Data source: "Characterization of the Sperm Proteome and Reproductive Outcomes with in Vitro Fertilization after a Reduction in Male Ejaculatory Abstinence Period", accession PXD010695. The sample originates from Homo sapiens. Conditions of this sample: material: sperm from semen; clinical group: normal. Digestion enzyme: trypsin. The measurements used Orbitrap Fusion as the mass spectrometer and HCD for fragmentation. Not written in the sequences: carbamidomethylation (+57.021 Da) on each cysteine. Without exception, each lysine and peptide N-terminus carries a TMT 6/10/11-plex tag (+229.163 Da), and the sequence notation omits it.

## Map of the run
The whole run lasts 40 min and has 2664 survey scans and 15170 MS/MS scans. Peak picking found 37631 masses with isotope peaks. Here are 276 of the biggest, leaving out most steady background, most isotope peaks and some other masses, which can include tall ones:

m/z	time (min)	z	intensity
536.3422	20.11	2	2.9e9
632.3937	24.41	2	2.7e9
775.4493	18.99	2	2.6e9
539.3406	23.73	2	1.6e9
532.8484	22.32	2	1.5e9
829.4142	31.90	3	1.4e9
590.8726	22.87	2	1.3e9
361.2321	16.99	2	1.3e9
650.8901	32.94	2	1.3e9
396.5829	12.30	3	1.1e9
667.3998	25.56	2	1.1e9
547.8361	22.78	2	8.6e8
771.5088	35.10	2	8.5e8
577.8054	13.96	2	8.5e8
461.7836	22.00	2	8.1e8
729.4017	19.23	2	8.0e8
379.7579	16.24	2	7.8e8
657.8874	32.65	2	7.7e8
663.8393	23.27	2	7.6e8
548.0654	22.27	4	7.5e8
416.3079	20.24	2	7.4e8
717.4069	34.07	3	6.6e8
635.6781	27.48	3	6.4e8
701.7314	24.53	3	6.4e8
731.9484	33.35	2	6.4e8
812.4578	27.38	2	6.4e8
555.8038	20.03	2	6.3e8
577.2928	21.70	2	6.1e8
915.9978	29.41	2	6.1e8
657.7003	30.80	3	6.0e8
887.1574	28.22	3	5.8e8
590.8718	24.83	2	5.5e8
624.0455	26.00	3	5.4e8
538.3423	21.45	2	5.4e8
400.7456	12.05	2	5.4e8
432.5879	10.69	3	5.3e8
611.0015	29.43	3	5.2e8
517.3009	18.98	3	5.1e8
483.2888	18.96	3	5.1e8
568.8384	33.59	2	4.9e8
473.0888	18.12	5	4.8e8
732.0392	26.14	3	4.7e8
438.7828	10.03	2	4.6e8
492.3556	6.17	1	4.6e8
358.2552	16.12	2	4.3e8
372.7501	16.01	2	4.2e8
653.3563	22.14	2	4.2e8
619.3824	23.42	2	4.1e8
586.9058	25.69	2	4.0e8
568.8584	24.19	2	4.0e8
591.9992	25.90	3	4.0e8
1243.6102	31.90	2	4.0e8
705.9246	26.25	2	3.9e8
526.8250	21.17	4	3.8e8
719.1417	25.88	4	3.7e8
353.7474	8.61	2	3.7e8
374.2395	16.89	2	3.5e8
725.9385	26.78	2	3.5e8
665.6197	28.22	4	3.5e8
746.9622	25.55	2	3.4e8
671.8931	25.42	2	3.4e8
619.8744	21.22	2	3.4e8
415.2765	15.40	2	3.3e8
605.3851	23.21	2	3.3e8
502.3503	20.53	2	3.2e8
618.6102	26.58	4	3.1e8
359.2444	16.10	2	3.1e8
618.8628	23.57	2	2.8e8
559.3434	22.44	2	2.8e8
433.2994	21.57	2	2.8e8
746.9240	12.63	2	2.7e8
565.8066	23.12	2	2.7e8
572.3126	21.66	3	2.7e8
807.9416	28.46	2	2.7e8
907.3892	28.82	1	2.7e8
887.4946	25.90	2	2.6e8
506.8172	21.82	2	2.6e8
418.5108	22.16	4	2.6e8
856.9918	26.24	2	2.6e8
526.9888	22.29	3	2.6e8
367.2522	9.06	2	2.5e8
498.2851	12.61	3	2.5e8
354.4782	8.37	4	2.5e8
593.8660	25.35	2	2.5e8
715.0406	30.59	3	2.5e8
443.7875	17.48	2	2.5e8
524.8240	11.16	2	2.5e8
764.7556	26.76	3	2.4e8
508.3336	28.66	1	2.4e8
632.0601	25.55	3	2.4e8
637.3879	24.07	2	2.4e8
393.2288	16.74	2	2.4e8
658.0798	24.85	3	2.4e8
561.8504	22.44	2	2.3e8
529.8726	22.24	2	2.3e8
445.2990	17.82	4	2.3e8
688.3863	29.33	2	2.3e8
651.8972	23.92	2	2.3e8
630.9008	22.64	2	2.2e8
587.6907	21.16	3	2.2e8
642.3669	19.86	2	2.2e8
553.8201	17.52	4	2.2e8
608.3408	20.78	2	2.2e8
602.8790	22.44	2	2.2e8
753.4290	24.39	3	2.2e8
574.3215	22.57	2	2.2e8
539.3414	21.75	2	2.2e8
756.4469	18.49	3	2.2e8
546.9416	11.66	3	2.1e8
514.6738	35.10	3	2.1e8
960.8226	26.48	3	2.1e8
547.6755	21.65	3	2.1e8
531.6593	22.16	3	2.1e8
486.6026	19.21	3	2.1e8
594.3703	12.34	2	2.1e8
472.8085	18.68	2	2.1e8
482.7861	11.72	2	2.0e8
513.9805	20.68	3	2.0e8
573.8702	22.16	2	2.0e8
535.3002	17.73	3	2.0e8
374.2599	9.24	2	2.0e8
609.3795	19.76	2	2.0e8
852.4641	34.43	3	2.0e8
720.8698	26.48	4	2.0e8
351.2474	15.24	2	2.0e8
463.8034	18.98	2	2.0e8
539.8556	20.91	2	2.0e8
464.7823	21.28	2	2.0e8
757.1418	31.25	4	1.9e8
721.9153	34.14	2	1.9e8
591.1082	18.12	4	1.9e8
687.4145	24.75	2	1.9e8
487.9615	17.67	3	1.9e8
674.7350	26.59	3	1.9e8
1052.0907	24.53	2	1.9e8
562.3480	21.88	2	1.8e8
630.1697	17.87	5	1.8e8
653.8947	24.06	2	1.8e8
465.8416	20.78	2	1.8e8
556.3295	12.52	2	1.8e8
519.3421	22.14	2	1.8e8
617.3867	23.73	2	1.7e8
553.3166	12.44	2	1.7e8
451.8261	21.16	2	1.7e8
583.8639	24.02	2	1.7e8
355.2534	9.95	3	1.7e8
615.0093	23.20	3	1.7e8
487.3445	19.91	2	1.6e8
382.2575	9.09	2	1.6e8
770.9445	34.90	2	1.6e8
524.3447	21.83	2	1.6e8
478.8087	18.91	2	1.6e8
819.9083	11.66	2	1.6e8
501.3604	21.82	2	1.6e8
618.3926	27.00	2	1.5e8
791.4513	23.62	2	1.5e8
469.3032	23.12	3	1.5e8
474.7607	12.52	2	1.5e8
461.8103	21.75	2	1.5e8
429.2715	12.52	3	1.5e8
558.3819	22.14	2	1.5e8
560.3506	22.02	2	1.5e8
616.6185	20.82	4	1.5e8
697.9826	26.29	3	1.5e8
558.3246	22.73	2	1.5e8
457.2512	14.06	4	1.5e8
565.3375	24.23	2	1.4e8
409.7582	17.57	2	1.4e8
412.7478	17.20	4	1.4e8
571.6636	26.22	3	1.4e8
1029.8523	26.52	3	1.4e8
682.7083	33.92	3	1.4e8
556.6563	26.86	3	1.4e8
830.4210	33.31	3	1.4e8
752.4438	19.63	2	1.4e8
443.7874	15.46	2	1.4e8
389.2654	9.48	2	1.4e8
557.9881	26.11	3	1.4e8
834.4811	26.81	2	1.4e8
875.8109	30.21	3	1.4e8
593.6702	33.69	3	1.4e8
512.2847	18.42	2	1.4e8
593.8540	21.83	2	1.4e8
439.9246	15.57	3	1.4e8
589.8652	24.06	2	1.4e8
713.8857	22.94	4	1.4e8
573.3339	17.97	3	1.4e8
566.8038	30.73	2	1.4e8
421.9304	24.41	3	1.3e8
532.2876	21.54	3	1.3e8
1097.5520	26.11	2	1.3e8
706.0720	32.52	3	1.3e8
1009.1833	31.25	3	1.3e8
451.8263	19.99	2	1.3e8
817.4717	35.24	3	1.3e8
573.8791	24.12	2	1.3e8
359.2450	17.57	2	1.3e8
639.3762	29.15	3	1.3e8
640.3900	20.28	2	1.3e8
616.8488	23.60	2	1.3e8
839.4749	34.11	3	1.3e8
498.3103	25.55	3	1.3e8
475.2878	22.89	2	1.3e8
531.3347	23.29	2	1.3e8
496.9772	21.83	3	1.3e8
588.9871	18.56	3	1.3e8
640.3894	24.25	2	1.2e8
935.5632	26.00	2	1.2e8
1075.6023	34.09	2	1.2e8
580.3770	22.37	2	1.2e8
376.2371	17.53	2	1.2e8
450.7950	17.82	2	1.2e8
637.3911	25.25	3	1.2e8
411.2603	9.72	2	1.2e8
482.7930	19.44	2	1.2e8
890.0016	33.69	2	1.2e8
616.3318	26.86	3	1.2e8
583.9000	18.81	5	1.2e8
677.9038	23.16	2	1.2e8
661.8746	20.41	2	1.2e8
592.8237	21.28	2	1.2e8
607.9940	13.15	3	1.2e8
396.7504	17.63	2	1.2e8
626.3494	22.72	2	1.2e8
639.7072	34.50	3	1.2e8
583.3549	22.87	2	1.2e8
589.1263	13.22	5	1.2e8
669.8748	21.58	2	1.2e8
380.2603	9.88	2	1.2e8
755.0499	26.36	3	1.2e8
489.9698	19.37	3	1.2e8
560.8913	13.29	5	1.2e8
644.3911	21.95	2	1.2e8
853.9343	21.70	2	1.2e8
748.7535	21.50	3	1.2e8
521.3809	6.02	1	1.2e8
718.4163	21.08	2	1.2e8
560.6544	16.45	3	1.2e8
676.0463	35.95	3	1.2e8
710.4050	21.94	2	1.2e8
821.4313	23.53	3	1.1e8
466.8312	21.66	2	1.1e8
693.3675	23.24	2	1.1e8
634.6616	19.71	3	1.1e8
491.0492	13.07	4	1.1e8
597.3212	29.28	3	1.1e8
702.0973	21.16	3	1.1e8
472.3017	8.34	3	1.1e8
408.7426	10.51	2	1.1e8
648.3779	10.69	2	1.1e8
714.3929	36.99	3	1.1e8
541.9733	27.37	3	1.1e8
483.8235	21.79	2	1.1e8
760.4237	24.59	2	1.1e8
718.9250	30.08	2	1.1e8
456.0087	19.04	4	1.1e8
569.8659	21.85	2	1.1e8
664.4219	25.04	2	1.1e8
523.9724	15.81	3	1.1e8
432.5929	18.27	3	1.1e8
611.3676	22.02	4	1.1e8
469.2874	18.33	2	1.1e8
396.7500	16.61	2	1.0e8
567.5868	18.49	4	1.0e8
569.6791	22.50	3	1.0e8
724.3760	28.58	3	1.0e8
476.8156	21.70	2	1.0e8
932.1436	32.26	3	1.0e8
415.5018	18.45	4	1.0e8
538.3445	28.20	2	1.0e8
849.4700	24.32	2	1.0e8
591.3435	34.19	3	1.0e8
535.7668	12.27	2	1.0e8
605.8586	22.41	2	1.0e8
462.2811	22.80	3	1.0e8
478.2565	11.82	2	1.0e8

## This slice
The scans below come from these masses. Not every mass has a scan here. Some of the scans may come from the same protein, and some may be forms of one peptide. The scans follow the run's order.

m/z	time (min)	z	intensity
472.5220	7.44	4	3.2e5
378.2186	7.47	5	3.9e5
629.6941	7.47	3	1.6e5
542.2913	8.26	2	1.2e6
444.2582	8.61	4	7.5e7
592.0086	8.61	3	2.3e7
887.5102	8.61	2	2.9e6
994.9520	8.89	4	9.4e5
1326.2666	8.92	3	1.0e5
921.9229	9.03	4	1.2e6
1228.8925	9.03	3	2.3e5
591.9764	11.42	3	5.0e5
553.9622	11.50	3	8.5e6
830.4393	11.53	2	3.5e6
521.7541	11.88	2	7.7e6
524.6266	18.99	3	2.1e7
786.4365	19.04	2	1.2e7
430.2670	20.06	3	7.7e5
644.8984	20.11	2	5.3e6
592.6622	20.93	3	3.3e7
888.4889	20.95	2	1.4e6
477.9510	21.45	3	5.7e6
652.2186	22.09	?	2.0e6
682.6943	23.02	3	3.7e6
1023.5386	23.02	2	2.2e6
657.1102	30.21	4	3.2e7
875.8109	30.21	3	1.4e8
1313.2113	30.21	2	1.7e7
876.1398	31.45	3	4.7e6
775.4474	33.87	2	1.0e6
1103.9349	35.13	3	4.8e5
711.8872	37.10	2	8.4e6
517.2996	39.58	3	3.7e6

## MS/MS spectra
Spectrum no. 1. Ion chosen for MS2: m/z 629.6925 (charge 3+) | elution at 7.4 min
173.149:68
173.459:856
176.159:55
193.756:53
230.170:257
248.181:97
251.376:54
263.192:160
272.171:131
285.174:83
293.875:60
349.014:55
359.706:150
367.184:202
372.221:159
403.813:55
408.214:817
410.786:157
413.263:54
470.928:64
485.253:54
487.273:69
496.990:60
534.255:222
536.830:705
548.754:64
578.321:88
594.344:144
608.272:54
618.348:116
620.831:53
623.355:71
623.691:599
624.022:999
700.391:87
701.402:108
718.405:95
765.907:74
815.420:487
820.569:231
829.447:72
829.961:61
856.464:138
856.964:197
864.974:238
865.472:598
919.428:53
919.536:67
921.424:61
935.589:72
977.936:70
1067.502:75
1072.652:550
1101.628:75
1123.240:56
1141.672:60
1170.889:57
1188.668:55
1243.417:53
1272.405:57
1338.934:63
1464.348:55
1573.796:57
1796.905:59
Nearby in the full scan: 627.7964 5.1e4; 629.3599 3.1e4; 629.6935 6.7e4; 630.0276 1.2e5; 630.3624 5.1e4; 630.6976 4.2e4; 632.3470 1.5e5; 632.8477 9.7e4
Interpreted peaks: 820.569 [y3 +KSK], 410.786 [y3^2+], 935.589 [y4 +D], 1072.652 [y5 +H], 536.830 [y5^2+], 594.344 [y6^2+ +D], 487.273 [b2 +QE], 700.391 [b4 +GR], 815.420 [b5 +D], 408.214 [b5^2+], 1067.502 [b7 +HD], 534.255 [b7^2+], 623.691 [precursor-18^3+], 624.022 [precursor-17^3+], 230.170 [cleaved tag]
Candidates:
1. QEGRDHDKSK (98%)

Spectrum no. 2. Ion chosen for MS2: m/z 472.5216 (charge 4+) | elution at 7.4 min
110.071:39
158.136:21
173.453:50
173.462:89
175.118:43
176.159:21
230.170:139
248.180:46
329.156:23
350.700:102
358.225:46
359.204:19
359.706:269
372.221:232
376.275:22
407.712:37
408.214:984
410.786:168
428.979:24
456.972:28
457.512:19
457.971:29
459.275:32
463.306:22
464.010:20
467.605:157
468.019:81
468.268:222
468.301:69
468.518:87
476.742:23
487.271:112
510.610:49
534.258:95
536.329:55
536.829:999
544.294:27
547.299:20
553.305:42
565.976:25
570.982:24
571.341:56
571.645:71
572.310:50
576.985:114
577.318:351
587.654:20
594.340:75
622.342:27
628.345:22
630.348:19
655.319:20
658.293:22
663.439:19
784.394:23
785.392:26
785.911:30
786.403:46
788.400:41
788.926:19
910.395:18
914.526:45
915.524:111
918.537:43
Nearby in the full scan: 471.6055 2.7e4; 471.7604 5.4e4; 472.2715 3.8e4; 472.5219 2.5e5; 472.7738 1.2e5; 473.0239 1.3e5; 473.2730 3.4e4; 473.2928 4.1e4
Same neutral mass as scan 1, in a different charge state and at about the same time. The peaks in common include scan 1's b2, b5^2+, b7^2+, y3^2+, y5^2+ and y6^2+.
Interpreted peaks: 376.275 [y1 +K], 463.306 [y2 +S], 410.786 [y3^2+ +K], 468.301 [y4^2+ +D], 536.829 [y5^2+ +H], 594.340 [y6^2+ +D], 467.605 [y8^3+ +GR], 358.225 [b1 +Q], 487.271 [b2 +E], 544.294 [b3 +G], 350.700 [b4^2+ +R], 408.214 [b5^2+ +D], 476.742 [b6^2+ +H], 534.258 [b7^2+ +D], 459.275 [a2], 468.019 [precursor-18^4+], 468.268 [precursor-17^4+], 329.156 [int. GRD], 110.071 [H immonium], 230.170 [cleaved tag], 468.518 [precursor-17^4+ isotope]
Candidates:
1. QEGRDHDKSK (99%)

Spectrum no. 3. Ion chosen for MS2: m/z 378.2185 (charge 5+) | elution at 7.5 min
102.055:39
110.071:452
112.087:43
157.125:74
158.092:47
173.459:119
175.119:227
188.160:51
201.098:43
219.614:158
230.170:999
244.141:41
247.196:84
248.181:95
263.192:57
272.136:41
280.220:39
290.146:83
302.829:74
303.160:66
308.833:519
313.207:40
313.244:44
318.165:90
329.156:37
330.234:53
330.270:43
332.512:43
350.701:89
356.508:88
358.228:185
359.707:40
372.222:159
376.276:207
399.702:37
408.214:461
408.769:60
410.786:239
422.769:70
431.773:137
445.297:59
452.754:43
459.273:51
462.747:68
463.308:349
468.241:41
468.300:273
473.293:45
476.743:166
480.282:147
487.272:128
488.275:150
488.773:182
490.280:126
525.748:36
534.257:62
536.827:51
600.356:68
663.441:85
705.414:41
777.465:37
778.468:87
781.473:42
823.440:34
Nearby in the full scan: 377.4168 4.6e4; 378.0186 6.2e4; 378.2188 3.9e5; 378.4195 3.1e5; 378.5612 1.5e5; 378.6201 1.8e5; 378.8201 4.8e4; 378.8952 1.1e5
Same neutral mass as scan 1, at another charge and at about the same time. Recurring here: scan 1's b2, b5^2+, b7^2+, y3^2+ and y5^2+.
Interpreted peaks: 376.276 [y1 +K], 463.308 [y2 +S], 410.786 [y3^2+ +K], 468.300 [y4^2+ +D], 536.827 [y5^2+ +H], 358.228 [b1 +Q], 487.272 [b2 +E], 350.701 [b4^2+ +GR], 408.214 [b5^2+ +D], 476.743 [b6^2+ +H], 318.165 [b6^3+], 534.257 [b7^2+ +D], 356.508 [b7^3+], 445.297 [y2-18], 399.702 [b5-17^2+], 525.748 [b7-17^2+], 330.234 [a1], 459.273 [a2], 329.156 [int. GRD], 102.055 [E immonium], 110.071 [H immonium], 112.087 [R-17 immonium], 230.170 [cleaved tag]
Candidates:
1. QEGRDHDKSK (99%)

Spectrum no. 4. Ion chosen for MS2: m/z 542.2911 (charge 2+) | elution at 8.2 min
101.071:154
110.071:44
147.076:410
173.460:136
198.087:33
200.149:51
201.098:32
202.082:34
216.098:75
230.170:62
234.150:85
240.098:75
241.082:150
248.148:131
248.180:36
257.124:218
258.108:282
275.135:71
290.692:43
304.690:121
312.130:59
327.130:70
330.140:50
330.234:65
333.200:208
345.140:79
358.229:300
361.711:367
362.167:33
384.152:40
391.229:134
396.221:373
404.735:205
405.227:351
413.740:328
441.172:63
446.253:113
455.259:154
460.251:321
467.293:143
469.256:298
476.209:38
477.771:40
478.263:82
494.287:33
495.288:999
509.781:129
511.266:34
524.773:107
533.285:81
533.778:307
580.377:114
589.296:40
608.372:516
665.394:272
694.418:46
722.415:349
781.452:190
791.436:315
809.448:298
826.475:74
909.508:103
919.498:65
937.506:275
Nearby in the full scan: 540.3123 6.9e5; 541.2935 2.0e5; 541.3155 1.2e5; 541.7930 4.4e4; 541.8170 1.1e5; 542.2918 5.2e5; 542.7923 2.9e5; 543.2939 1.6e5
Interpreted peaks: 147.076 [y1 +Q], 275.135 [y2 +Q], 362.167 [y3 +S], 476.209 [y5 +GG], 589.296 [y6 +L], 358.229 [b1 +Q], 495.288 [b2 +H], 608.372 [b3 +L], 665.394 [b4 +G], 333.200 [b4^2+], 722.415 [b5 +G], 361.711 [b5^2+], 809.448 [b6 +S], 405.227 [b6^2+], 937.506 [b7 +Q], 469.256 [b7^2+], 257.124 [y2-18], 258.108 [y2-17], 345.140 [y3-17], 478.263 [b2-17], 791.436 [b6-18], 396.221 [b6-18^2+], 919.498 [b7-18], 460.251 [b7-18^2+], 330.234 [a1], 467.293 [a2], 580.377 [a3], 694.418 [a5], 781.452 [a6], 909.508 [a7], 533.285 [precursor-18^2+], 533.778 [precursor-17^2+], 198.087 [int. SQ-18], 202.082 [int. GGS], 216.098 [int. SQ], 330.140 [int. GGSQ], 101.071 [Q immonium], 110.071 [H immonium], 230.170 [cleaved tag]
Candidates:
1. QHLGGSQQ (99%)

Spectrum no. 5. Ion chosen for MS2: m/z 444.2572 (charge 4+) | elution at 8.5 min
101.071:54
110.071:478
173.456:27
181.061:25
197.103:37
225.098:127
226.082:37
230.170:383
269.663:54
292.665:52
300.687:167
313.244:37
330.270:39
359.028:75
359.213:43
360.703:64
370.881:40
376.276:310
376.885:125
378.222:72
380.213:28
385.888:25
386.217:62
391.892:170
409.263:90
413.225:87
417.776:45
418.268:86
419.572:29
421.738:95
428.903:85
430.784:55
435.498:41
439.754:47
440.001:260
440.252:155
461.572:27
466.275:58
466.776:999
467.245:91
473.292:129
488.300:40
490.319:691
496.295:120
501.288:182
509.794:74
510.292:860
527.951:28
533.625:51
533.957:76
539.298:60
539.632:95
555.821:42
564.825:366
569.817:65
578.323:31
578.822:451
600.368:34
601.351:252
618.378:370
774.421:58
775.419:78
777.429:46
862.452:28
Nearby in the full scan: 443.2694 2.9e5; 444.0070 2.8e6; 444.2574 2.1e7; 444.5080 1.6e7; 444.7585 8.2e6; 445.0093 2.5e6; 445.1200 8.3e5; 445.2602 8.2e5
Interpreted peaks: 376.276 [y1 +K], 490.319 [y2 +N], 618.378 [y3 +Q], 378.222 [y4^2+ +H], 421.738 [y5^2+ +S], 359.213 [b1 +E], 409.263 [b3^2+ +TK], 466.776 [b4^2+ +N(deam)], 510.292 [b5^2+ +S], 578.822 [b6^2+ +H], 386.217 [b6^3+], 428.903 [b7^3+ +Q], 473.292 [y2-17], 600.368 [y3-18], 601.351 [y3-17], 413.225 [y5-17^2+], 501.288 [b5-18^2+], 569.817 [b6-18^2+], 439.754 [precursor-18^4+], 440.001 [precursor-17^4+], 197.103 [int. SH-28], 225.098 [int. SH], 101.071 [Q immonium], 110.071 [H immonium], 230.170 [cleaved tag], 440.252 [precursor-17^4+ isotope]
Candidates:
1. ETKN(deam)SHQNK (99%)

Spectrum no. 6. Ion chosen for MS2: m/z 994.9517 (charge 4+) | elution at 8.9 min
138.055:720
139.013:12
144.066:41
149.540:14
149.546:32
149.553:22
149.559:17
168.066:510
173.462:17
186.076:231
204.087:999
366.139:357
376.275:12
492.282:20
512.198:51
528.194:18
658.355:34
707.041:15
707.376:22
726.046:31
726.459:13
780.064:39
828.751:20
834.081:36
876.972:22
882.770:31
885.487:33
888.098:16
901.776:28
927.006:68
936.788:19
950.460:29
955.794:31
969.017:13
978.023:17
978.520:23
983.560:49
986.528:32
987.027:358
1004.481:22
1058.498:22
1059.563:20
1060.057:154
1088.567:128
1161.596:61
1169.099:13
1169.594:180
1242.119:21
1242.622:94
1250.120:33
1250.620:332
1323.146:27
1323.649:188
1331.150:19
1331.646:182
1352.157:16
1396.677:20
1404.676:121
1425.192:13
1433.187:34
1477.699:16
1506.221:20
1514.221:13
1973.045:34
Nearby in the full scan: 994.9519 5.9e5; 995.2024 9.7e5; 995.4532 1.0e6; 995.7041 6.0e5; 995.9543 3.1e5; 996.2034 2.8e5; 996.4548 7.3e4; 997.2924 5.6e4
Interpreted peaks: 376.275 [y1 +K], 726.459 [y4 +HGR], 983.560 [y6 +QE], 492.282 [y6^2+], 138.055 [oxonium HexNAc fragment], 144.066 [oxonium HexNAc fragment], 168.066 [oxonium HexNAc-2H2O], 186.076 [oxonium HexNAc-H2O], 204.087 [oxonium HexNAc], 366.139 [oxonium HexHexNAc], 512.198 [oxonium HexHexNAcFuc], 528.194 [oxonium Hex2HexNAc], 658.355 [Y1^3+], 707.041 [Y1+Fuc^3+], 726.046 [Y2^3+], 780.064 [Y3^3+], 834.081 [Y4^3+], 885.487 [Y0^2+], 888.098 [Y5^3+], 987.027 [Y1^2+], 1060.057 [Y1+Fuc^2+], 1088.567 [Y2^2+], 1161.596 [Y2+Fuc^2+], 1169.594 [Y3^2+], 1250.620 [Y4^2+], 1331.646 [Y5^2+], 1973.045 [Y1], 707.376 [Y1+Fuc^3+ isotope]
Candidates:
1. NLSQDQEHGRK carrying about 2206 Da of N-glycan of unsettled composition, taking the precursor as the M+1 isotope peak (90%)

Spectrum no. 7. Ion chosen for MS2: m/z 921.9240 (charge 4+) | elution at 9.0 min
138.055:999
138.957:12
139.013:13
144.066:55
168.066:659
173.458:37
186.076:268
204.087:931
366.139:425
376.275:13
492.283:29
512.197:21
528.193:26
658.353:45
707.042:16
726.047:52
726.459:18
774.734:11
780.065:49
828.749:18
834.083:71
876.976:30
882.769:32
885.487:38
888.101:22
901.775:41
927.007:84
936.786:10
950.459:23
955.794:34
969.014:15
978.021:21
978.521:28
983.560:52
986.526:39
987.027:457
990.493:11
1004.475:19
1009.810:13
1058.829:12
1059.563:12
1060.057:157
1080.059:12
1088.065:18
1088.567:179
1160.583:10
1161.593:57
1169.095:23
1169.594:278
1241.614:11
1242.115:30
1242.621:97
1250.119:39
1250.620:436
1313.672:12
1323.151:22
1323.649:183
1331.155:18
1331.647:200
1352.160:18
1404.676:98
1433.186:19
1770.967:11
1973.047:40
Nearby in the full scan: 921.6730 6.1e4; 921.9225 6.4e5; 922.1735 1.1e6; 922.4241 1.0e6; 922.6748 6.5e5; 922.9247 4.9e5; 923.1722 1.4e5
Interpreted peaks: 376.275 [y1 +K], 726.459 [y4 +HGR], 983.560 [y6 +QE], 492.283 [y6^2+], 1313.672 [y9 +SQD], 138.055 [oxonium HexNAc fragment], 144.066 [oxonium HexNAc fragment], 168.066 [oxonium HexNAc-2H2O], 186.076 [oxonium HexNAc-H2O], 204.087 [oxonium HexNAc], 366.139 [oxonium HexHexNAc], 512.197 [oxonium HexHexNAcFuc], 528.193 [oxonium Hex2HexNAc], 658.353 [Y1^3+], 707.042 [Y1+Fuc^3+], 726.047 [Y2^3+], 774.734 [Y2+Fuc^3+], 780.065 [Y3^3+], 834.083 [Y4^3+], 885.487 [Y0^2+], 888.101 [Y5^3+], 987.027 [Y1^2+], 1060.057 [Y1+Fuc^2+], 1088.567 [Y2^2+], 1161.593 [Y2+Fuc^2+], 1169.594 [Y3^2+], 1250.620 [Y4^2+], 1331.647 [Y5^2+], 1973.047 [Y1]
Candidates:
1. NLSQDQEHGRK with an N-glycan of about 1915 Da, composition not settled (90%)

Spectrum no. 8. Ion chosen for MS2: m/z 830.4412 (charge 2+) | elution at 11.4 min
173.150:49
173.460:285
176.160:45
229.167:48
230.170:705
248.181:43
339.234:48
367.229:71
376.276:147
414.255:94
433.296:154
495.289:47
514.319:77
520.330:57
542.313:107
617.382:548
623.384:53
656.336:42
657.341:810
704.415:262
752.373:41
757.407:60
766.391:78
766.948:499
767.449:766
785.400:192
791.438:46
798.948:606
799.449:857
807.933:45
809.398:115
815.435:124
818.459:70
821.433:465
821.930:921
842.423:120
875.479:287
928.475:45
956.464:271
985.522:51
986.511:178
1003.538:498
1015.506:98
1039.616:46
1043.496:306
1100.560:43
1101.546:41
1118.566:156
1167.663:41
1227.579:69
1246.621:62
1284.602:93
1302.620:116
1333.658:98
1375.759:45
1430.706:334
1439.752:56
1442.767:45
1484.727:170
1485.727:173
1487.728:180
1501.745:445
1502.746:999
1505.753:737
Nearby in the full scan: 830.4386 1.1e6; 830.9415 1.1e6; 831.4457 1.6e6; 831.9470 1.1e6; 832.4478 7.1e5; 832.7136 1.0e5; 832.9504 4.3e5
Interpreted peaks: 376.276 [y1 +K], 433.296 [y2 +G], 520.330 [y3 +S], 617.382 [y4 +P], 704.415 [y5 +S], 818.459 [y6 +N], 875.479 [y7 +G], 1003.538 [y8 +Q], 1118.566 [y9 +D], 1246.621 [y10 +Q], 1333.658 [y11 +S], 414.255 [b2 +PS], 542.313 [b3 +Q], 657.341 [b4 +D], 785.400 [b5 +Q], 842.423 [b6 +G], 956.464 [b7 +N], 1043.496 [b8 +S], 1227.579 [b10 +PS], 1284.602 [b11 +G], 985.522 [y8-18], 986.511 [y8-17], 1100.560 [y9-18], 1101.546 [y9-17], 514.319 [a3], 757.407 [a5], 928.475 [a7], 1015.506 [a8], 821.433 [precursor-18^2+], 821.930 [precursor-17^2+], 230.170 [cleaved tag]
Candidates:
1. PSQDQGNSPSGK (99%)

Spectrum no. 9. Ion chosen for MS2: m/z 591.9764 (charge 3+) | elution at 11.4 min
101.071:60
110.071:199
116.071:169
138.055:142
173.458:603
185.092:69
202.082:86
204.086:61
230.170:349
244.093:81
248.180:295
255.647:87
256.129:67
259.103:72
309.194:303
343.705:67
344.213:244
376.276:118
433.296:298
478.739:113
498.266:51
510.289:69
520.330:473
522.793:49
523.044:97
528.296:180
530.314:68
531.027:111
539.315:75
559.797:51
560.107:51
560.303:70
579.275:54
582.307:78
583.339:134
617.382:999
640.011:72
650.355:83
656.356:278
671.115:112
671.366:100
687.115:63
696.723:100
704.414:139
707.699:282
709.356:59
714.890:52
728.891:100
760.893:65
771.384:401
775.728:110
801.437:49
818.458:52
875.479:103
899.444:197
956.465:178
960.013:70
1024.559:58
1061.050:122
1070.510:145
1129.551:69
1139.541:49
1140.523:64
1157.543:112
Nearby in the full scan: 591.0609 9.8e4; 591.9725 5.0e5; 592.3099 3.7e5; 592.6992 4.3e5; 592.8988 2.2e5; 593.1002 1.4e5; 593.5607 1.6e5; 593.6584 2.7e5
Relative to scan 8, this peptide measures about 114.04 Da heavier. Shared peaks include scan 8's y1, y2, y3, y4, y5, y6 and y7. Moved by the same mass: that scan's b2 to 528.296 (b3 here), b3 to 656.356 (b4 here), b4 to 771.384 (b5 here), b5 to 899.444 (b6 here), b6 to 956.465 (b7 here).
Interpreted peaks: 376.276 [y1 +K], 433.296 [y2 +G], 520.330 [y3 +S], 617.382 [y4 +P], 309.194 [y4^2+], 704.414 [y5 +S], 818.458 [y6 +N], 875.479 [y7 +G], 344.213 [b1 +N], 528.296 [b3 +PS], 656.356 [b4 +Q], 771.384 [b5 +D], 899.444 [b6 +Q], 956.465 [b7 +G], 1070.510 [b8 +N], 1157.543 [b9 +S], 343.705 [y5-18^2+], 801.437 [y6-17], 510.289 [b3-18], 1140.523 [b9-17], 1129.551 [a9], 185.092 [int. PS], 202.082 [int. NS], 244.093 [int. QD], 259.103 [int. GNS], 101.071 [Q immonium], 230.170 [cleaved tag]
Candidates:
1. NPSQDQGNSPSGK (99%)

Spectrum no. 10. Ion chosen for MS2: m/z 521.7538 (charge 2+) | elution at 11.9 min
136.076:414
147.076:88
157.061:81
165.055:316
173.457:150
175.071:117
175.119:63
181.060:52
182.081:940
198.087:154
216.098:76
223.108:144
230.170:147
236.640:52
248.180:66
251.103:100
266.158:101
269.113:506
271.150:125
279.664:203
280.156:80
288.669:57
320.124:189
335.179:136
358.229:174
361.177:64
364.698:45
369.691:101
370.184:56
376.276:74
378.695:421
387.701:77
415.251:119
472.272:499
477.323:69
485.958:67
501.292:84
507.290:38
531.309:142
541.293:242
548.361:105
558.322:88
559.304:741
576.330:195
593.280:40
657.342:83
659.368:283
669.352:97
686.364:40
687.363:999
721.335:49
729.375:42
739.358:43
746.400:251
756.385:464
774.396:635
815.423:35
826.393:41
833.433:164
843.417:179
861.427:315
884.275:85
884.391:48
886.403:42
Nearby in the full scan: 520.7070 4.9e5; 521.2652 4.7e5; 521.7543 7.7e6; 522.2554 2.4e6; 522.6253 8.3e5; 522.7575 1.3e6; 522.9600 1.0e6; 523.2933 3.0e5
Interpreted peaks: 182.081 [y1 +Y], 269.113 [y2 +S], 358.229 [b1 +Q], 415.251 [b2 +G], 472.272 [b3 +G], 559.304 [b4 +S], 687.363 [b5 +Q], 774.396 [b6 +S], 861.427 [b7 +S], 251.103 [y2-18], 541.293 [b4-18], 669.352 [b5-18], 756.385 [b6-18], 843.417 [b7-18], 531.309 [a4], 659.368 [a5], 746.400 [a6], 833.433 [a7], 147.076 [int. SS-28], 157.061 [int. SS-18], 175.071 [int. SS], 198.087 [int. SQ-18], 216.098 [int. SQ], 136.076 [Y immonium], 230.170 [cleaved tag]
Candidates:
1. QGGSQSSY (99%)

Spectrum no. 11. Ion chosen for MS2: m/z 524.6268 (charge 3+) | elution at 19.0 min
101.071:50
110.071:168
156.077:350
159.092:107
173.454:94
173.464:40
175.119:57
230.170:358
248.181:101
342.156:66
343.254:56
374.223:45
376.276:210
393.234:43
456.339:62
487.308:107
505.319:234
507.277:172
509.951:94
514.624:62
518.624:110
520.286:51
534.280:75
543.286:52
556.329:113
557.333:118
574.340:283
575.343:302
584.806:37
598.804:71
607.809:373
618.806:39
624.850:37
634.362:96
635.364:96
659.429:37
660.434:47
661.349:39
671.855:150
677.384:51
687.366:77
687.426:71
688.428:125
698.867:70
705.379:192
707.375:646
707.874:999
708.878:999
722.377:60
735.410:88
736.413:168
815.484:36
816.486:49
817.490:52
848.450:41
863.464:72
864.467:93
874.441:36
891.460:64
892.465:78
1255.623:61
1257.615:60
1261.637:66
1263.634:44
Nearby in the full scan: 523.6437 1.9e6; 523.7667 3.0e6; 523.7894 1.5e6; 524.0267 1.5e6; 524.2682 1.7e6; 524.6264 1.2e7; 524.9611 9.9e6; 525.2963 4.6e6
Interpreted peaks: 376.276 [y1 +K], 505.319 [y2 +E], 543.286 [y7^2+], 374.223 [b2 +GS], 487.308 [b3 +I], 574.340 [b4 +S], 687.426 [b5 +I], 815.484 [b6 +Q], 534.280 [y7-18^2+], 556.329 [b4-18], 659.429 [a5], 518.624 [precursor-18^3+], 101.071 [Q immonium], 230.170 [cleaved tag]
Candidates:
1. GSISIQTEEK, carrying a sodium ion in place of a proton (+21.982 Da) at an undetermined site (90%)

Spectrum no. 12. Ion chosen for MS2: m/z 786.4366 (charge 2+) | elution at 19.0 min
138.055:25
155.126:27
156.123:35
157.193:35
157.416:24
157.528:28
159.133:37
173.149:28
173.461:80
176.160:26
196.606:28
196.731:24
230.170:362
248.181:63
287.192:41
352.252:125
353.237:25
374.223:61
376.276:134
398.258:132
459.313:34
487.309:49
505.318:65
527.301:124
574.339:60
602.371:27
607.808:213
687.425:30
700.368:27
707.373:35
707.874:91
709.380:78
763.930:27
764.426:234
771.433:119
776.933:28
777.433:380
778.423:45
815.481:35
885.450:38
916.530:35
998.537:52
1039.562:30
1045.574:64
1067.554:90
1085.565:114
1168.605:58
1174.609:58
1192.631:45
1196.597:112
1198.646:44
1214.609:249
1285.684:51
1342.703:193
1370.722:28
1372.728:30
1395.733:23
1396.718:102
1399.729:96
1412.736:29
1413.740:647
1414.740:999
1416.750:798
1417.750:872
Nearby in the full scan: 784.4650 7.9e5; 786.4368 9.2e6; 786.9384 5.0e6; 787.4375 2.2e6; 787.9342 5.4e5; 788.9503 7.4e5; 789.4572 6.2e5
Same neutral mass as scan 11, at another charge and at about the same time. A modification may sit on another residue here, which would move the fragments between the two sites. The peaks in common include that scan's b2, b3, b4, b5, b6 and y1.
Interpreted peaks: 376.276 [y1 +K], 527.301 [y2 +E(na)], 885.450 [y5 +QTE], 998.537 [y6 +I], 1085.565 [y7 +S], 1198.646 [y8 +I], 1285.684 [y9 +S], 287.192 [b1 +G], 374.223 [b2 +S], 487.309 [b3 +I], 574.339 [b4 +S], 687.425 [b5 +I], 815.481 [b6 +Q], 916.530 [b7 +T], 1045.574 [b8 +E], 1196.597 [b9 +E(na)], 1067.554 [y7-18], 459.313 [a3], 1168.605 [a9], 777.433 [precursor-18^2+], 230.170 [cleaved tag]
Candidates:
1. GSISIQTEEK with a sodium ion in place of a proton (+21.982 Da) (unlocalised) (90%)

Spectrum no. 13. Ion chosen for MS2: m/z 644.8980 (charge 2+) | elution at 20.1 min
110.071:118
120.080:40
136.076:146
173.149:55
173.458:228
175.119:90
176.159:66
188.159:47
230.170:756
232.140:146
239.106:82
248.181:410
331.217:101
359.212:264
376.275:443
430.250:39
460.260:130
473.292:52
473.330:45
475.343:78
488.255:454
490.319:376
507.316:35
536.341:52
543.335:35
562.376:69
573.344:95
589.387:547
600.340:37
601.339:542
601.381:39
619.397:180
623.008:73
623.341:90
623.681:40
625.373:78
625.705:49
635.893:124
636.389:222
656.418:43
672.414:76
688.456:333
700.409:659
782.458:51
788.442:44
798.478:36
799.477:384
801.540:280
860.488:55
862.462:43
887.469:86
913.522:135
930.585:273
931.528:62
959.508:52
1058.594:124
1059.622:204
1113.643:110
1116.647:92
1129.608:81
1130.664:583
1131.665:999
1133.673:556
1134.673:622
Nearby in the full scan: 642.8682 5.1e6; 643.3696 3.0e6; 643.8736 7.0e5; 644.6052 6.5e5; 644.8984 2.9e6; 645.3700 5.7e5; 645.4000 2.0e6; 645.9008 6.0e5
Interpreted peaks: 376.275 [y1 +K], 490.319 [y2 +N], 589.387 [y3 +V], 688.456 [y4 +V], 801.540 [y5 +L], 930.585 [y6 +E], 359.212 [b1 +E], 488.255 [b2 +E], 601.339 [b3 +L], 700.409 [b4 +V], 799.477 [b5 +V], 913.522 [b6 +N], 473.292 [y2-17], 331.217 [a1], 460.260 [a2], 573.344 [a3], 672.414 [a4], 635.893 [precursor-18^2+], 636.389 [precursor-17^2+], 230.170 [cleaved tag]
Candidates:
1. EELVVNK (99%)

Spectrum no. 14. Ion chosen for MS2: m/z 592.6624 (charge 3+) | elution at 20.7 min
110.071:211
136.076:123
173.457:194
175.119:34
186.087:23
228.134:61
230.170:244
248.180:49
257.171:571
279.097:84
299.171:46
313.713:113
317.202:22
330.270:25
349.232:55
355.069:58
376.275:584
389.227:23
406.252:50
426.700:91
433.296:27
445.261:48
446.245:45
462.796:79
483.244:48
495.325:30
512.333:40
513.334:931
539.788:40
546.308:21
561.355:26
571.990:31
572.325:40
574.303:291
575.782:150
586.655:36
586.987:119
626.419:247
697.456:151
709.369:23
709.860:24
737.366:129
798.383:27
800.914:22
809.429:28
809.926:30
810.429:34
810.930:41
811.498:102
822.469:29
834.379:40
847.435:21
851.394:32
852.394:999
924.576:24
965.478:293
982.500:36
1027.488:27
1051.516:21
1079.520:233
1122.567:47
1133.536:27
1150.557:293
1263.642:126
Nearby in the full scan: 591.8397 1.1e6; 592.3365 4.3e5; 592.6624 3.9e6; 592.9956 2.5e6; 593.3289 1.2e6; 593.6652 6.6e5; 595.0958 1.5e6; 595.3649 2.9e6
Interpreted peaks: 376.275 [y1 +K], 513.334 [y2 +H], 257.171 [y2^2+], 626.419 [y3 +L], 313.713 [y3^2+], 697.456 [y4 +A], 349.232 [y4^2+], 811.498 [y5 +N], 406.252 [y5^2+], 924.576 [y6 +L], 462.796 [y6^2+], 317.202 [b1 +S], 446.245 [b2 +Q(deam)], 574.303 [b3 +Q], 737.366 [b4 +Y], 852.394 [b5 +D], 965.478 [b6 +L], 1079.520 [b7 +N], 1150.557 [b8 +A], 1263.642 [b9 +L], 495.325 [y2-18], 834.379 [b5-18], 1133.536 [b8-17], 546.308 [a3], 709.369 [a4], 1122.567 [a8], 586.655 [precursor-18^3+], 586.987 [precursor-17^3+], 186.087 [int. NA], 228.134 [int. LN], 279.097 [int. YD], 299.171 [int. LNA], 110.071 [H immonium], 136.076 [Y immonium], 230.170 [cleaved tag]
Candidates:
1. SQ(deam)QYDLNALHK (55%)
2. SQQ(deam)YDLNALHK (45%)

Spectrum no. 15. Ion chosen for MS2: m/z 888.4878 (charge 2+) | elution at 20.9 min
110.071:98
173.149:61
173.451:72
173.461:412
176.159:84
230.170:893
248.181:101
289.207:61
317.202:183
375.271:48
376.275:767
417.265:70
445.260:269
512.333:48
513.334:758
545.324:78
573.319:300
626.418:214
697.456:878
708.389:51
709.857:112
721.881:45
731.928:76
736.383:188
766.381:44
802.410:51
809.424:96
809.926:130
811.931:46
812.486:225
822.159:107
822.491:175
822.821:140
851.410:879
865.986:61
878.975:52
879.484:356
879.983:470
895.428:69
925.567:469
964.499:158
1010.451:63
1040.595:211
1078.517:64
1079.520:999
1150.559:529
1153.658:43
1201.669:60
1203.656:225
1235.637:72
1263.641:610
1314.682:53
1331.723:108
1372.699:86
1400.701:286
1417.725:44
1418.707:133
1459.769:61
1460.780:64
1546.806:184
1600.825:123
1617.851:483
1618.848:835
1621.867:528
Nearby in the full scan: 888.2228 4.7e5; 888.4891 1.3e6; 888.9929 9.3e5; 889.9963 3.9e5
Interpreted peaks: 376.275 [y1 +K], 513.334 [y2 +H], 626.418 [y3 +L], 697.456 [y4 +A], 812.486 [y5 +N(deam)], 925.567 [y6 +L], 1040.595 [y7 +D], 1203.656 [y8 +Y], 1331.723 [y9 +Q], 1459.769 [y10 +Q], 317.202 [b1 +S], 445.260 [b2 +Q], 573.319 [b3 +Q], 736.383 [b4 +Y], 851.410 [b5 +D], 964.499 [b6 +L], 1079.520 [b7 +N(deam)], 1150.559 [b8 +A], 1263.641 [b9 +L], 1400.701 [b10 +H], 1314.682 [y9-17], 721.881 [y10-17^2+], 289.207 [a1], 417.265 [a2], 545.324 [a3], 708.389 [a4], 1372.699 [a10], 879.484 [precursor-18^2+], 879.983 [precursor-17^2+], 110.071 [H immonium], 230.170 [cleaved tag], 1460.780 [y10 isotope]
Candidates:
1. SQQYDLN(deam)ALHK (99%)

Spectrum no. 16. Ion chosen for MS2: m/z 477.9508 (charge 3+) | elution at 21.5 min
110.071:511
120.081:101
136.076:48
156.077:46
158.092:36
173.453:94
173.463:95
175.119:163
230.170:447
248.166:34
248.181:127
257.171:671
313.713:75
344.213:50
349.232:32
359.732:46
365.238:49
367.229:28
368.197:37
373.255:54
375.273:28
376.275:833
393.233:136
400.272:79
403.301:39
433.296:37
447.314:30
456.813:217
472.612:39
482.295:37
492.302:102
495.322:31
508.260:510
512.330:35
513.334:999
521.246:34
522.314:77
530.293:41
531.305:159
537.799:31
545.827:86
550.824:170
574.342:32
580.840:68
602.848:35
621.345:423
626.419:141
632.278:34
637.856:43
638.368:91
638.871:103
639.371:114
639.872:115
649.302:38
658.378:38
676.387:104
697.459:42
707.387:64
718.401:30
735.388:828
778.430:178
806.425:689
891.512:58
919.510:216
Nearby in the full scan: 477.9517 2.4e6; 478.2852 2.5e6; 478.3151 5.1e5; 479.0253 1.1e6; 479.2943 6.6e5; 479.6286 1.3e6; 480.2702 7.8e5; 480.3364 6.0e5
Relative to scan 15, the neutral mass is about 344.13 Da lighter. Recurring here: that scan's y1, y2, y3 and y4. Moved by the same mass: that scan's b7 to 735.388 (b4 here), b8 to 806.425 (b5 here), b9 to 919.510 (b6 here).
Interpreted peaks: 376.275 [y1 +K], 513.334 [y2 +H], 257.171 [y2^2+], 626.419 [y3 +L], 313.713 [y3^2+], 697.459 [y4 +A], 349.232 [y4^2+], 393.233 [b1 +Y], 508.260 [b2 +D], 621.345 [b3 +L], 735.388 [b4 +N], 806.425 [b5 +A], 919.510 [b6 +L], 495.322 [y2-18], 365.238 [a1], 778.430 [a5], 891.512 [a6], 110.071 [H immonium], 136.076 [Y immonium], 230.170 [cleaved tag]
Candidates:
1. YDLNALHK (99%)

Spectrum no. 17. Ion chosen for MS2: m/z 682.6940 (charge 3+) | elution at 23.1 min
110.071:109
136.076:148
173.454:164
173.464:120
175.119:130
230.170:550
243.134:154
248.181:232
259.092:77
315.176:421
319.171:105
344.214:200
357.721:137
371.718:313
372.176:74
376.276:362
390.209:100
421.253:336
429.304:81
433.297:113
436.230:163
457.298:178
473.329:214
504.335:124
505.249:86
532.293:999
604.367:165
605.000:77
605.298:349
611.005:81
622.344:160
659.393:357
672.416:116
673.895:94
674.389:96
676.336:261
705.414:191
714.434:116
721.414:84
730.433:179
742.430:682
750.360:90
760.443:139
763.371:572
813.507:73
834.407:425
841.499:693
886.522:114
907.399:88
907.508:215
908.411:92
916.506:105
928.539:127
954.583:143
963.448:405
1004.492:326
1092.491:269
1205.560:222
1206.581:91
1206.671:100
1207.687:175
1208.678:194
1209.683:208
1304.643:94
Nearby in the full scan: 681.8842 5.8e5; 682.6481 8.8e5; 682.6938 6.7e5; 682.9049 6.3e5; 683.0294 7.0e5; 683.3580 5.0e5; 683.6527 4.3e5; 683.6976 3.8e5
Interpreted peaks: 175.119 [y1 +R], 319.171 [y3 +GS], 390.209 [y4 +A], 605.298 [y6 +SQ], 676.336 [y7 +A], 763.371 [y8 +S], 834.407 [y9 +A], 963.448 [y10 +E], 1092.491 [y11 +E], 1304.643 [y13 +VL], 532.293 [b3 +TSN], 742.430 [b5 +PL], 841.499 [b6 +V], 954.583 [b7 +L], 714.434 [a5], 813.507 [a6], 372.176 [int. LEE], 230.170 [cleaved tag]
Candidates:
1. TSNPLVLEEASASQAGSR (99%)
Probable second peptide in the scan: NIFTPEGK, charge 2, m/z 682.40; its peaks: 376.276 [y1], 433.297 [y2], 457.298 [b2], 604.367 [b3], 659.393 [y4], 705.414 [b4], 760.443 [y5], 907.508 [y6]

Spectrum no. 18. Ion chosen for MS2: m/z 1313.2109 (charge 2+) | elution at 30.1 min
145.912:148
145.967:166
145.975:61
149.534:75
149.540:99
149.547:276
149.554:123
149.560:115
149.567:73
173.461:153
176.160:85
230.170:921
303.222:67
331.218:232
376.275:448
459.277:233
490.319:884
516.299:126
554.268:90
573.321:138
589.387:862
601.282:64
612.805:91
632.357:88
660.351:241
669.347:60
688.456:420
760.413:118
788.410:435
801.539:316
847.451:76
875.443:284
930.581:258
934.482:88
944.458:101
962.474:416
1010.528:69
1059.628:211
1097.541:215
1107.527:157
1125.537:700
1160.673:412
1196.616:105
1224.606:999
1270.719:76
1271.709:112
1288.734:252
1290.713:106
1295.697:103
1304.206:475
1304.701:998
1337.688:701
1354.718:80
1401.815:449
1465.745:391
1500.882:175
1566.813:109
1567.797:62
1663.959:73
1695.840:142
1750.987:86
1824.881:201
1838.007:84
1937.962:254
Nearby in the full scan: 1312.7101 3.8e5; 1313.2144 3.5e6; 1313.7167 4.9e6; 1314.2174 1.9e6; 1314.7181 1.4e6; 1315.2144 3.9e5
Compared with scan 13, this peptide measures about 1336.63 Da heavier. Recurring here: that scan's y1, y2, y3, y4, y5 and y6. Shifted by that mass: scan 13's b1 to 1695.840 (b14 here), b2 to 1824.881 (b15 here), b3 to 1937.962 (b16 here).
Interpreted peaks: 376.275 [y1 +K], 490.319 [y2 +N], 589.387 [y3 +V], 688.456 [y4 +V], 801.539 [y5 +L], 930.581 [y6 +E], 1059.628 [y7 +E], 1160.673 [y8 +T], 1288.734 [y9 +Q], 1401.815 [y10 +L], 1500.882 [y11 +V], 1663.959 [y12 +Y], 1750.987 [y13 +S], 1838.007 [y14 +S], 331.218 [b1 +T], 459.277 [b2 +Q], 516.299 [b3 +G], 573.321 [b4 +G], 660.351 [b5 +S], 788.410 [b6 +Q], 875.443 [b7 +S], 962.474 [b8 +S], 1125.537 [b9 +Y], 1224.606 [b10 +V], 1337.688 [b11 +L], 1465.745 [b12 +Q], 1695.840 [b14 +TE], 1824.881 [b15 +E], 1937.962 [b16 +L], 1270.719 [y9-18], 1271.709 [y9-17], 944.458 [b8-18], 1107.527 [b9-18], 303.222 [a1], 632.357 [a5], 760.413 [a6], 847.451 [a7], 934.482 [a8], 1097.541 [a9], 1196.616 [a10], 1304.206 [precursor-18^2+], 1304.701 [precursor-17^2+], 230.170 [cleaved tag]
Candidates:
1. TQGGSQSSYVLQTEELVVNK (99%)

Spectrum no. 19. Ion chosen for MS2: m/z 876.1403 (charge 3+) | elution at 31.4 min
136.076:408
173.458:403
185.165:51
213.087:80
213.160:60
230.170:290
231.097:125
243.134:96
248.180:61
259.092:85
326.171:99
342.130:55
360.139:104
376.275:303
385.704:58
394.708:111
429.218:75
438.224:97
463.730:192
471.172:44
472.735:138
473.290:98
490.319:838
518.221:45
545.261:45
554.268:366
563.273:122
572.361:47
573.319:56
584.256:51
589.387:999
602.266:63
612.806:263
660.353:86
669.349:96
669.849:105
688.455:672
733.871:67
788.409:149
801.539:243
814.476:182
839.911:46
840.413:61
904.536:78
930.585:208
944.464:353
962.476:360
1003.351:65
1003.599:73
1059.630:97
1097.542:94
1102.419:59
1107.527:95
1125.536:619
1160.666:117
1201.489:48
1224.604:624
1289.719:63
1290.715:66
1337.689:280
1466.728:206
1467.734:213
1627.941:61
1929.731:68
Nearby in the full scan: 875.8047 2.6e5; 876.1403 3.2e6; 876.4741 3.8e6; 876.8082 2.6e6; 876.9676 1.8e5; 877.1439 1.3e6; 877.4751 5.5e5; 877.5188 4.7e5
Compared with scan 18, this peptide measures about 0.99 Da heavier. The peaks in common include scan 18's y1, y2, y3, y4, y5, y6, y7 and y8. Shifted by that mass: scan 18's b12 to 1466.728, y9 to 1289.719.
Interpreted peaks: 376.275 [y1 +K], 490.319 [y2 +N], 589.387 [y3 +V], 688.455 [y4 +V], 801.539 [y5 +L], 930.585 [y6 +E], 1059.630 [y7 +E], 1160.666 [y8 +T], 1289.719 [y9 +Q(deam)], 573.319 [b4], 660.353 [b5 +S], 788.409 [b6 +Q], 962.476 [b8 +SS], 1125.536 [b9 +Y], 1224.604 [b10 +V], 1337.689 [b11 +L], 1466.728 [b12 +Q(deam)], 473.290 [y2-17], 572.361 [y3-17], 944.464 [b8-18], 1107.527 [b9-18], 1097.542 [a9], 185.165 [int. VL-28], 213.087 [int. Q(deam)T-18], 213.160 [int. VL], 231.097 [int. Q(deam)T], 243.134 [int. LQ(deam)], 259.092 [int. EE], 342.130 [int. Q(deam)TE-18], 360.139 [int. Q(deam)TE], 136.076 [Y immonium], 230.170 [cleaved tag], 1290.715 [y9 isotope], 1467.734 [b12 isotope]
Candidates:
1. TQGGSQSSYVLQ(deam)TEELVVNK (99%)

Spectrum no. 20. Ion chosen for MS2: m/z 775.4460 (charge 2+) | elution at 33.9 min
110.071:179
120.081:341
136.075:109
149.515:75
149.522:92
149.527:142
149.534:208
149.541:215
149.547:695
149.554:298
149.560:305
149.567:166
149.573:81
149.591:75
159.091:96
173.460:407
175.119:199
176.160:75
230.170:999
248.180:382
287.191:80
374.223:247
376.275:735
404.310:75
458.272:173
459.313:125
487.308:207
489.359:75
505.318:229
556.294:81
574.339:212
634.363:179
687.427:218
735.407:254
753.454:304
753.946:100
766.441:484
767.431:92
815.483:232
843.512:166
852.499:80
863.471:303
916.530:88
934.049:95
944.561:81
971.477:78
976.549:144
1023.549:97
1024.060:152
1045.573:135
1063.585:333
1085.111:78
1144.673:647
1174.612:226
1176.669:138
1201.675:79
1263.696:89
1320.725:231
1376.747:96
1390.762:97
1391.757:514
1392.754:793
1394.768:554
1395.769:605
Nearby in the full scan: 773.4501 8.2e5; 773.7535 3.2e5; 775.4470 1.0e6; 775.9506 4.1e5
Compared with scan 11, the neutral mass is about 21.98 Da lighter. Recurring here: that scan's b2, b3, b4, b5, b6, y1 and y2.
Interpreted peaks: 376.275 [y1 +K], 505.318 [y2 +E], 634.363 [y3 +E], 735.407 [y4 +T], 863.471 [y5 +Q], 976.549 [y6 +I], 1063.585 [y7 +S], 1176.669 [y8 +I], 1263.696 [y9 +S], 287.191 [b1 +G], 374.223 [b2 +S], 487.308 [b3 +I], 574.339 [b4 +S], 687.427 [b5 +I], 815.483 [b6 +Q], 916.530 [b7 +T], 1045.573 [b8 +E], 1174.612 [b9 +E], 459.313 [a3], 766.441 [precursor-18^2+], 230.170 [cleaved tag]
Candidates:
1. GSISIQTEEK (99%)

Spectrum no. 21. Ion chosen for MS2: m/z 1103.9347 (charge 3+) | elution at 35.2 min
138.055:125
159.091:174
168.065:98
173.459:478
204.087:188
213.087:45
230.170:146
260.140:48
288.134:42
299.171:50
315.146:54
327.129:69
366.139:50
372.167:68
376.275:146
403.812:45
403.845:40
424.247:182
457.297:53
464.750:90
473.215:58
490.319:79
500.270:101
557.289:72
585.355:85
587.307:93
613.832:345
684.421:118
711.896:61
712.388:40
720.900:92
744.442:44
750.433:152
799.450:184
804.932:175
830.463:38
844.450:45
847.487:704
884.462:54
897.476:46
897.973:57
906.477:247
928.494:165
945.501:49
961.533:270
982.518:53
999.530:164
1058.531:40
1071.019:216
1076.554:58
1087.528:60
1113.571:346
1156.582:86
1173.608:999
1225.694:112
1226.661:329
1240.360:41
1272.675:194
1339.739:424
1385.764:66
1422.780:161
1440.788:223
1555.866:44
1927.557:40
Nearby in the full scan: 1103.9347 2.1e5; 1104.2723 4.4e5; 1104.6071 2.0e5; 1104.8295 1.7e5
Interpreted peaks: 376.275 [y1 +K], 490.319 [y2 +N], 750.433 [y4 +PY], 847.487 [y5 +P], 424.247 [y5^2+], 961.533 [y6 +N], 1076.554 [y7 +D], 1173.608 [y8 +P], 587.307 [y8^2+], 1272.675 [y9 +V], 1385.764 [y10 +I], 1555.866 [y12 +GL], 457.297 [b2 +NI], 585.355 [b3 +Q], 684.421 [b4 +V], 799.450 [b5 +D], 928.494 [b6 +E], 999.530 [b7 +A], 1113.571 [b8 +N], 1226.661 [b9 +L], 1339.739 [b10 +L], 1440.788 [b11 +T], 830.463 [y5-17], 1156.582 [y8-17], 1422.780 [b11-18], 213.087 [int. PD], 260.140 [int. TW-28], 288.134 [int. TW], 299.171 [int. ANL], 315.146 [int. WQ], 327.129 [int. PDN], 372.167 [int. WQG], 473.215 [int. TWQG], 159.091 [W immonium], 230.170 [cleaved tag]
Candidates:
1. NIQVDEANLLTWQGLIVPDNPPYNK (99%)

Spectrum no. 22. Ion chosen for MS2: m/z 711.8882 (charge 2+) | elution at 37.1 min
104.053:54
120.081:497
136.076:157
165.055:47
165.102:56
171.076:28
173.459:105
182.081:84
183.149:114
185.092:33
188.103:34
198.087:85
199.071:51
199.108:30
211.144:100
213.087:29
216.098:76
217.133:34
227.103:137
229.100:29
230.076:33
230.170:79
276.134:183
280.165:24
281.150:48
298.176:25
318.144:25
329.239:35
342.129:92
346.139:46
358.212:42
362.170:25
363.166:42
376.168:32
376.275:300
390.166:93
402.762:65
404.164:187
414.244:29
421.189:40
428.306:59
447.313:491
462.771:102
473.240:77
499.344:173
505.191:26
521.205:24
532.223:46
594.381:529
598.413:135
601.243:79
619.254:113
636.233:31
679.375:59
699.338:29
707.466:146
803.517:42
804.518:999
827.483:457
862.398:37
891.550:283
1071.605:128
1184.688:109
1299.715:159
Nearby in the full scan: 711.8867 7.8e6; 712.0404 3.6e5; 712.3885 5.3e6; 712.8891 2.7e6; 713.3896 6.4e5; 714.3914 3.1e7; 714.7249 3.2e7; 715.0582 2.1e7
Interpreted peaks: no assignments
Candidates: unidentified

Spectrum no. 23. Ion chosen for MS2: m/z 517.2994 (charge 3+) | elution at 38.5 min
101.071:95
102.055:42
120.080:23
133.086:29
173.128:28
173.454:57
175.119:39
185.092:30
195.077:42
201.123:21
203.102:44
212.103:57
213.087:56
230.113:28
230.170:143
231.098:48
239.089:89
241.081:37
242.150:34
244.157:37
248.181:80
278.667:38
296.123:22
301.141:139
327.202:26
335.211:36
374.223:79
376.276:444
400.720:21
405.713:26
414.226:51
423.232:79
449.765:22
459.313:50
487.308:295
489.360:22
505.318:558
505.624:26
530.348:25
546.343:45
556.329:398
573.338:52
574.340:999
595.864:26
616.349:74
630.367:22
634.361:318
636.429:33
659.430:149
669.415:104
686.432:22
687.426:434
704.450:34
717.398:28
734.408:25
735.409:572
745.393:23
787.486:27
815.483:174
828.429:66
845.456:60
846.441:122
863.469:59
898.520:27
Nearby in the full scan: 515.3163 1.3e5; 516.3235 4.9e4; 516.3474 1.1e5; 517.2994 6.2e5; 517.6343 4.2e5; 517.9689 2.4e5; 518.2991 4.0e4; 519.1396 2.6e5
Same neutral mass as scan 20, at another charge, but 5 min later. The peaks in common include scan 20's b4, b5, b6, y1, y2, y3, y4 and y5.
Interpreted peaks: 376.276 [y1 +K], 505.318 [y2 +E], 634.361 [y3 +E], 735.409 [y4 +T], 863.469 [y5 +Q], 374.223 [b2 +GS], 487.308 [b3 +I], 574.340 [b4 +S], 687.426 [b5 +I], 815.483 [b6 +Q], 244.157 [y2-18^2+], 616.349 [y3-18], 717.398 [y4-18], 845.456 [y5-18], 846.441 [y5-17], 423.232 [y5-18^2+], 556.329 [b4-18], 669.415 [b5-18], 898.520 [b7-18], 459.313 [a3], 546.343 [a4], 659.430 [a5], 787.486 [a6], 173.128 [int. SI-28], 201.123 [int. SI], 203.102 [int. TE-28], 212.103 [int. QT-18], 213.087 [int. TE-18], 230.113 [int. QT], 231.098 [int. TE], 242.150 [int. IQ], 101.071 [Q immonium], 102.055 [E immonium], 230.170 [cleaved tag]
Candidates:
1. GSISIQTEEK (99%)

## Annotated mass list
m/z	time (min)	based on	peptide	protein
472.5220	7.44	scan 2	QEGRDHDKSK	SEMG2 (or a close relative)
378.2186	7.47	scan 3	QEGRDHDKSK	SEMG2 (or a close relative)
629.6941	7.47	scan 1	QEGRDHDKSK	SEMG2 (or a close relative)
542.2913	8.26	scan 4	QHLGGSQQ	SEMG2
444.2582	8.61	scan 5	ETKN(deam)SHQNK	SEMG2 (or a close relative)
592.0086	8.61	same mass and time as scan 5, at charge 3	ETKN(deam)SHQNK	SEMG2 (or a close relative)
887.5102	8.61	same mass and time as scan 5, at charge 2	ETKN(deam)SHQNK	SEMG2 (or a close relative)
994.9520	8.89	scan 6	NLSQDQEHGRK carrying about 2206 Da of N-glycan of unsettled composition, taking the precursor as the M+1 isotope peak	SEMG2
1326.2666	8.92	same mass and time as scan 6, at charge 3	NLSQDQEHGRK, glycosylated (about 2206 Da of glycan, composition uncertain), taking the precursor as the M+1 isotope peak	SEMG2
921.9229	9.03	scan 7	NLSQDQEHGRK plus an N-glycan near 1915 Da; its composition is open	SEMG2
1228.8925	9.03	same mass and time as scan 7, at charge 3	NLSQDQEHGRK plus an N-glycan near 1915 Da; its composition is open	SEMG2
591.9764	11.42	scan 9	NPSQDQGNSPSGK	SEMG2 (or a close relative)
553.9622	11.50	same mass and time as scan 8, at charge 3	PSQDQGNSPSGK	SEMG2 (or a close relative)
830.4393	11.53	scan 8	PSQDQGNSPSGK	SEMG2 (or a close relative)
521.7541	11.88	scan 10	QGGSQSSY	SEMG2 (or a close relative)
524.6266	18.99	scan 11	GSISIQTEEK with a sodium ion in place of a proton (+21.982 Da); the site is not settled	SEMG2
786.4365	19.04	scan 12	GSISIQTEEK + a sodium ion in place of a proton (+21.982 Da) (site open)	SEMG2
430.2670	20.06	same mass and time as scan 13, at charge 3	EELVVNK	SEMG2
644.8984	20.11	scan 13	EELVVNK	SEMG2
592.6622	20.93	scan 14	SQ(deam)QYDLNALHK (site uncertain)	SEMG2 (or a close relative)
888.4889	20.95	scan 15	SQQYDLN(deam)ALHK	SEMG2 (or a close relative)
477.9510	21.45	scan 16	YDLNALHK	SEMG2 (or a close relative)
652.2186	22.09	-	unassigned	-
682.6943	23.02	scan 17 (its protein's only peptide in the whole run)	TSNPLVLEEASASQAGSR	ABCF3 (rests on one peptide)
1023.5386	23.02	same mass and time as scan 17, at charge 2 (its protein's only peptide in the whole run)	TSNPLVLEEASASQAGSR	ABCF3 (rests on one peptide)
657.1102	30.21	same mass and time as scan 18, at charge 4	TQGGSQSSYVLQTEELVVNK	SEMG2
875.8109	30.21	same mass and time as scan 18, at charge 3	TQGGSQSSYVLQTEELVVNK	SEMG2
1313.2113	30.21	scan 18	TQGGSQSSYVLQTEELVVNK	SEMG2
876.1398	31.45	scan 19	TQGGSQSSYVLQ(deam)TEELVVNK	SEMG2
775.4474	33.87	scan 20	GSISIQTEEK	SEMG2
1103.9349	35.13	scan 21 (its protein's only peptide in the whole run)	NIQVDEANLLTWQGLIVPDNPPYNK	UBE2L5 (rests on one peptide)
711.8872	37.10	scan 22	unassigned	-
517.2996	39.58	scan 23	GSISIQTEEK	SEMG2

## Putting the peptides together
- Scans 1, 2, 3, 4, 5, 6, 7, 8, 9, 10, 11, 12, 13, 14, 15, 16, 18, 19, 20 and 23: 12 peptides of Semenogelin-2 (SEMG2, Q02383). These scans cover residues 82-92, 98-105, 111-120, 141-153, 186-205, 209-217, 272-282 and 312-321 of its 582 residues. 7 of the peptides could also come from a close relative.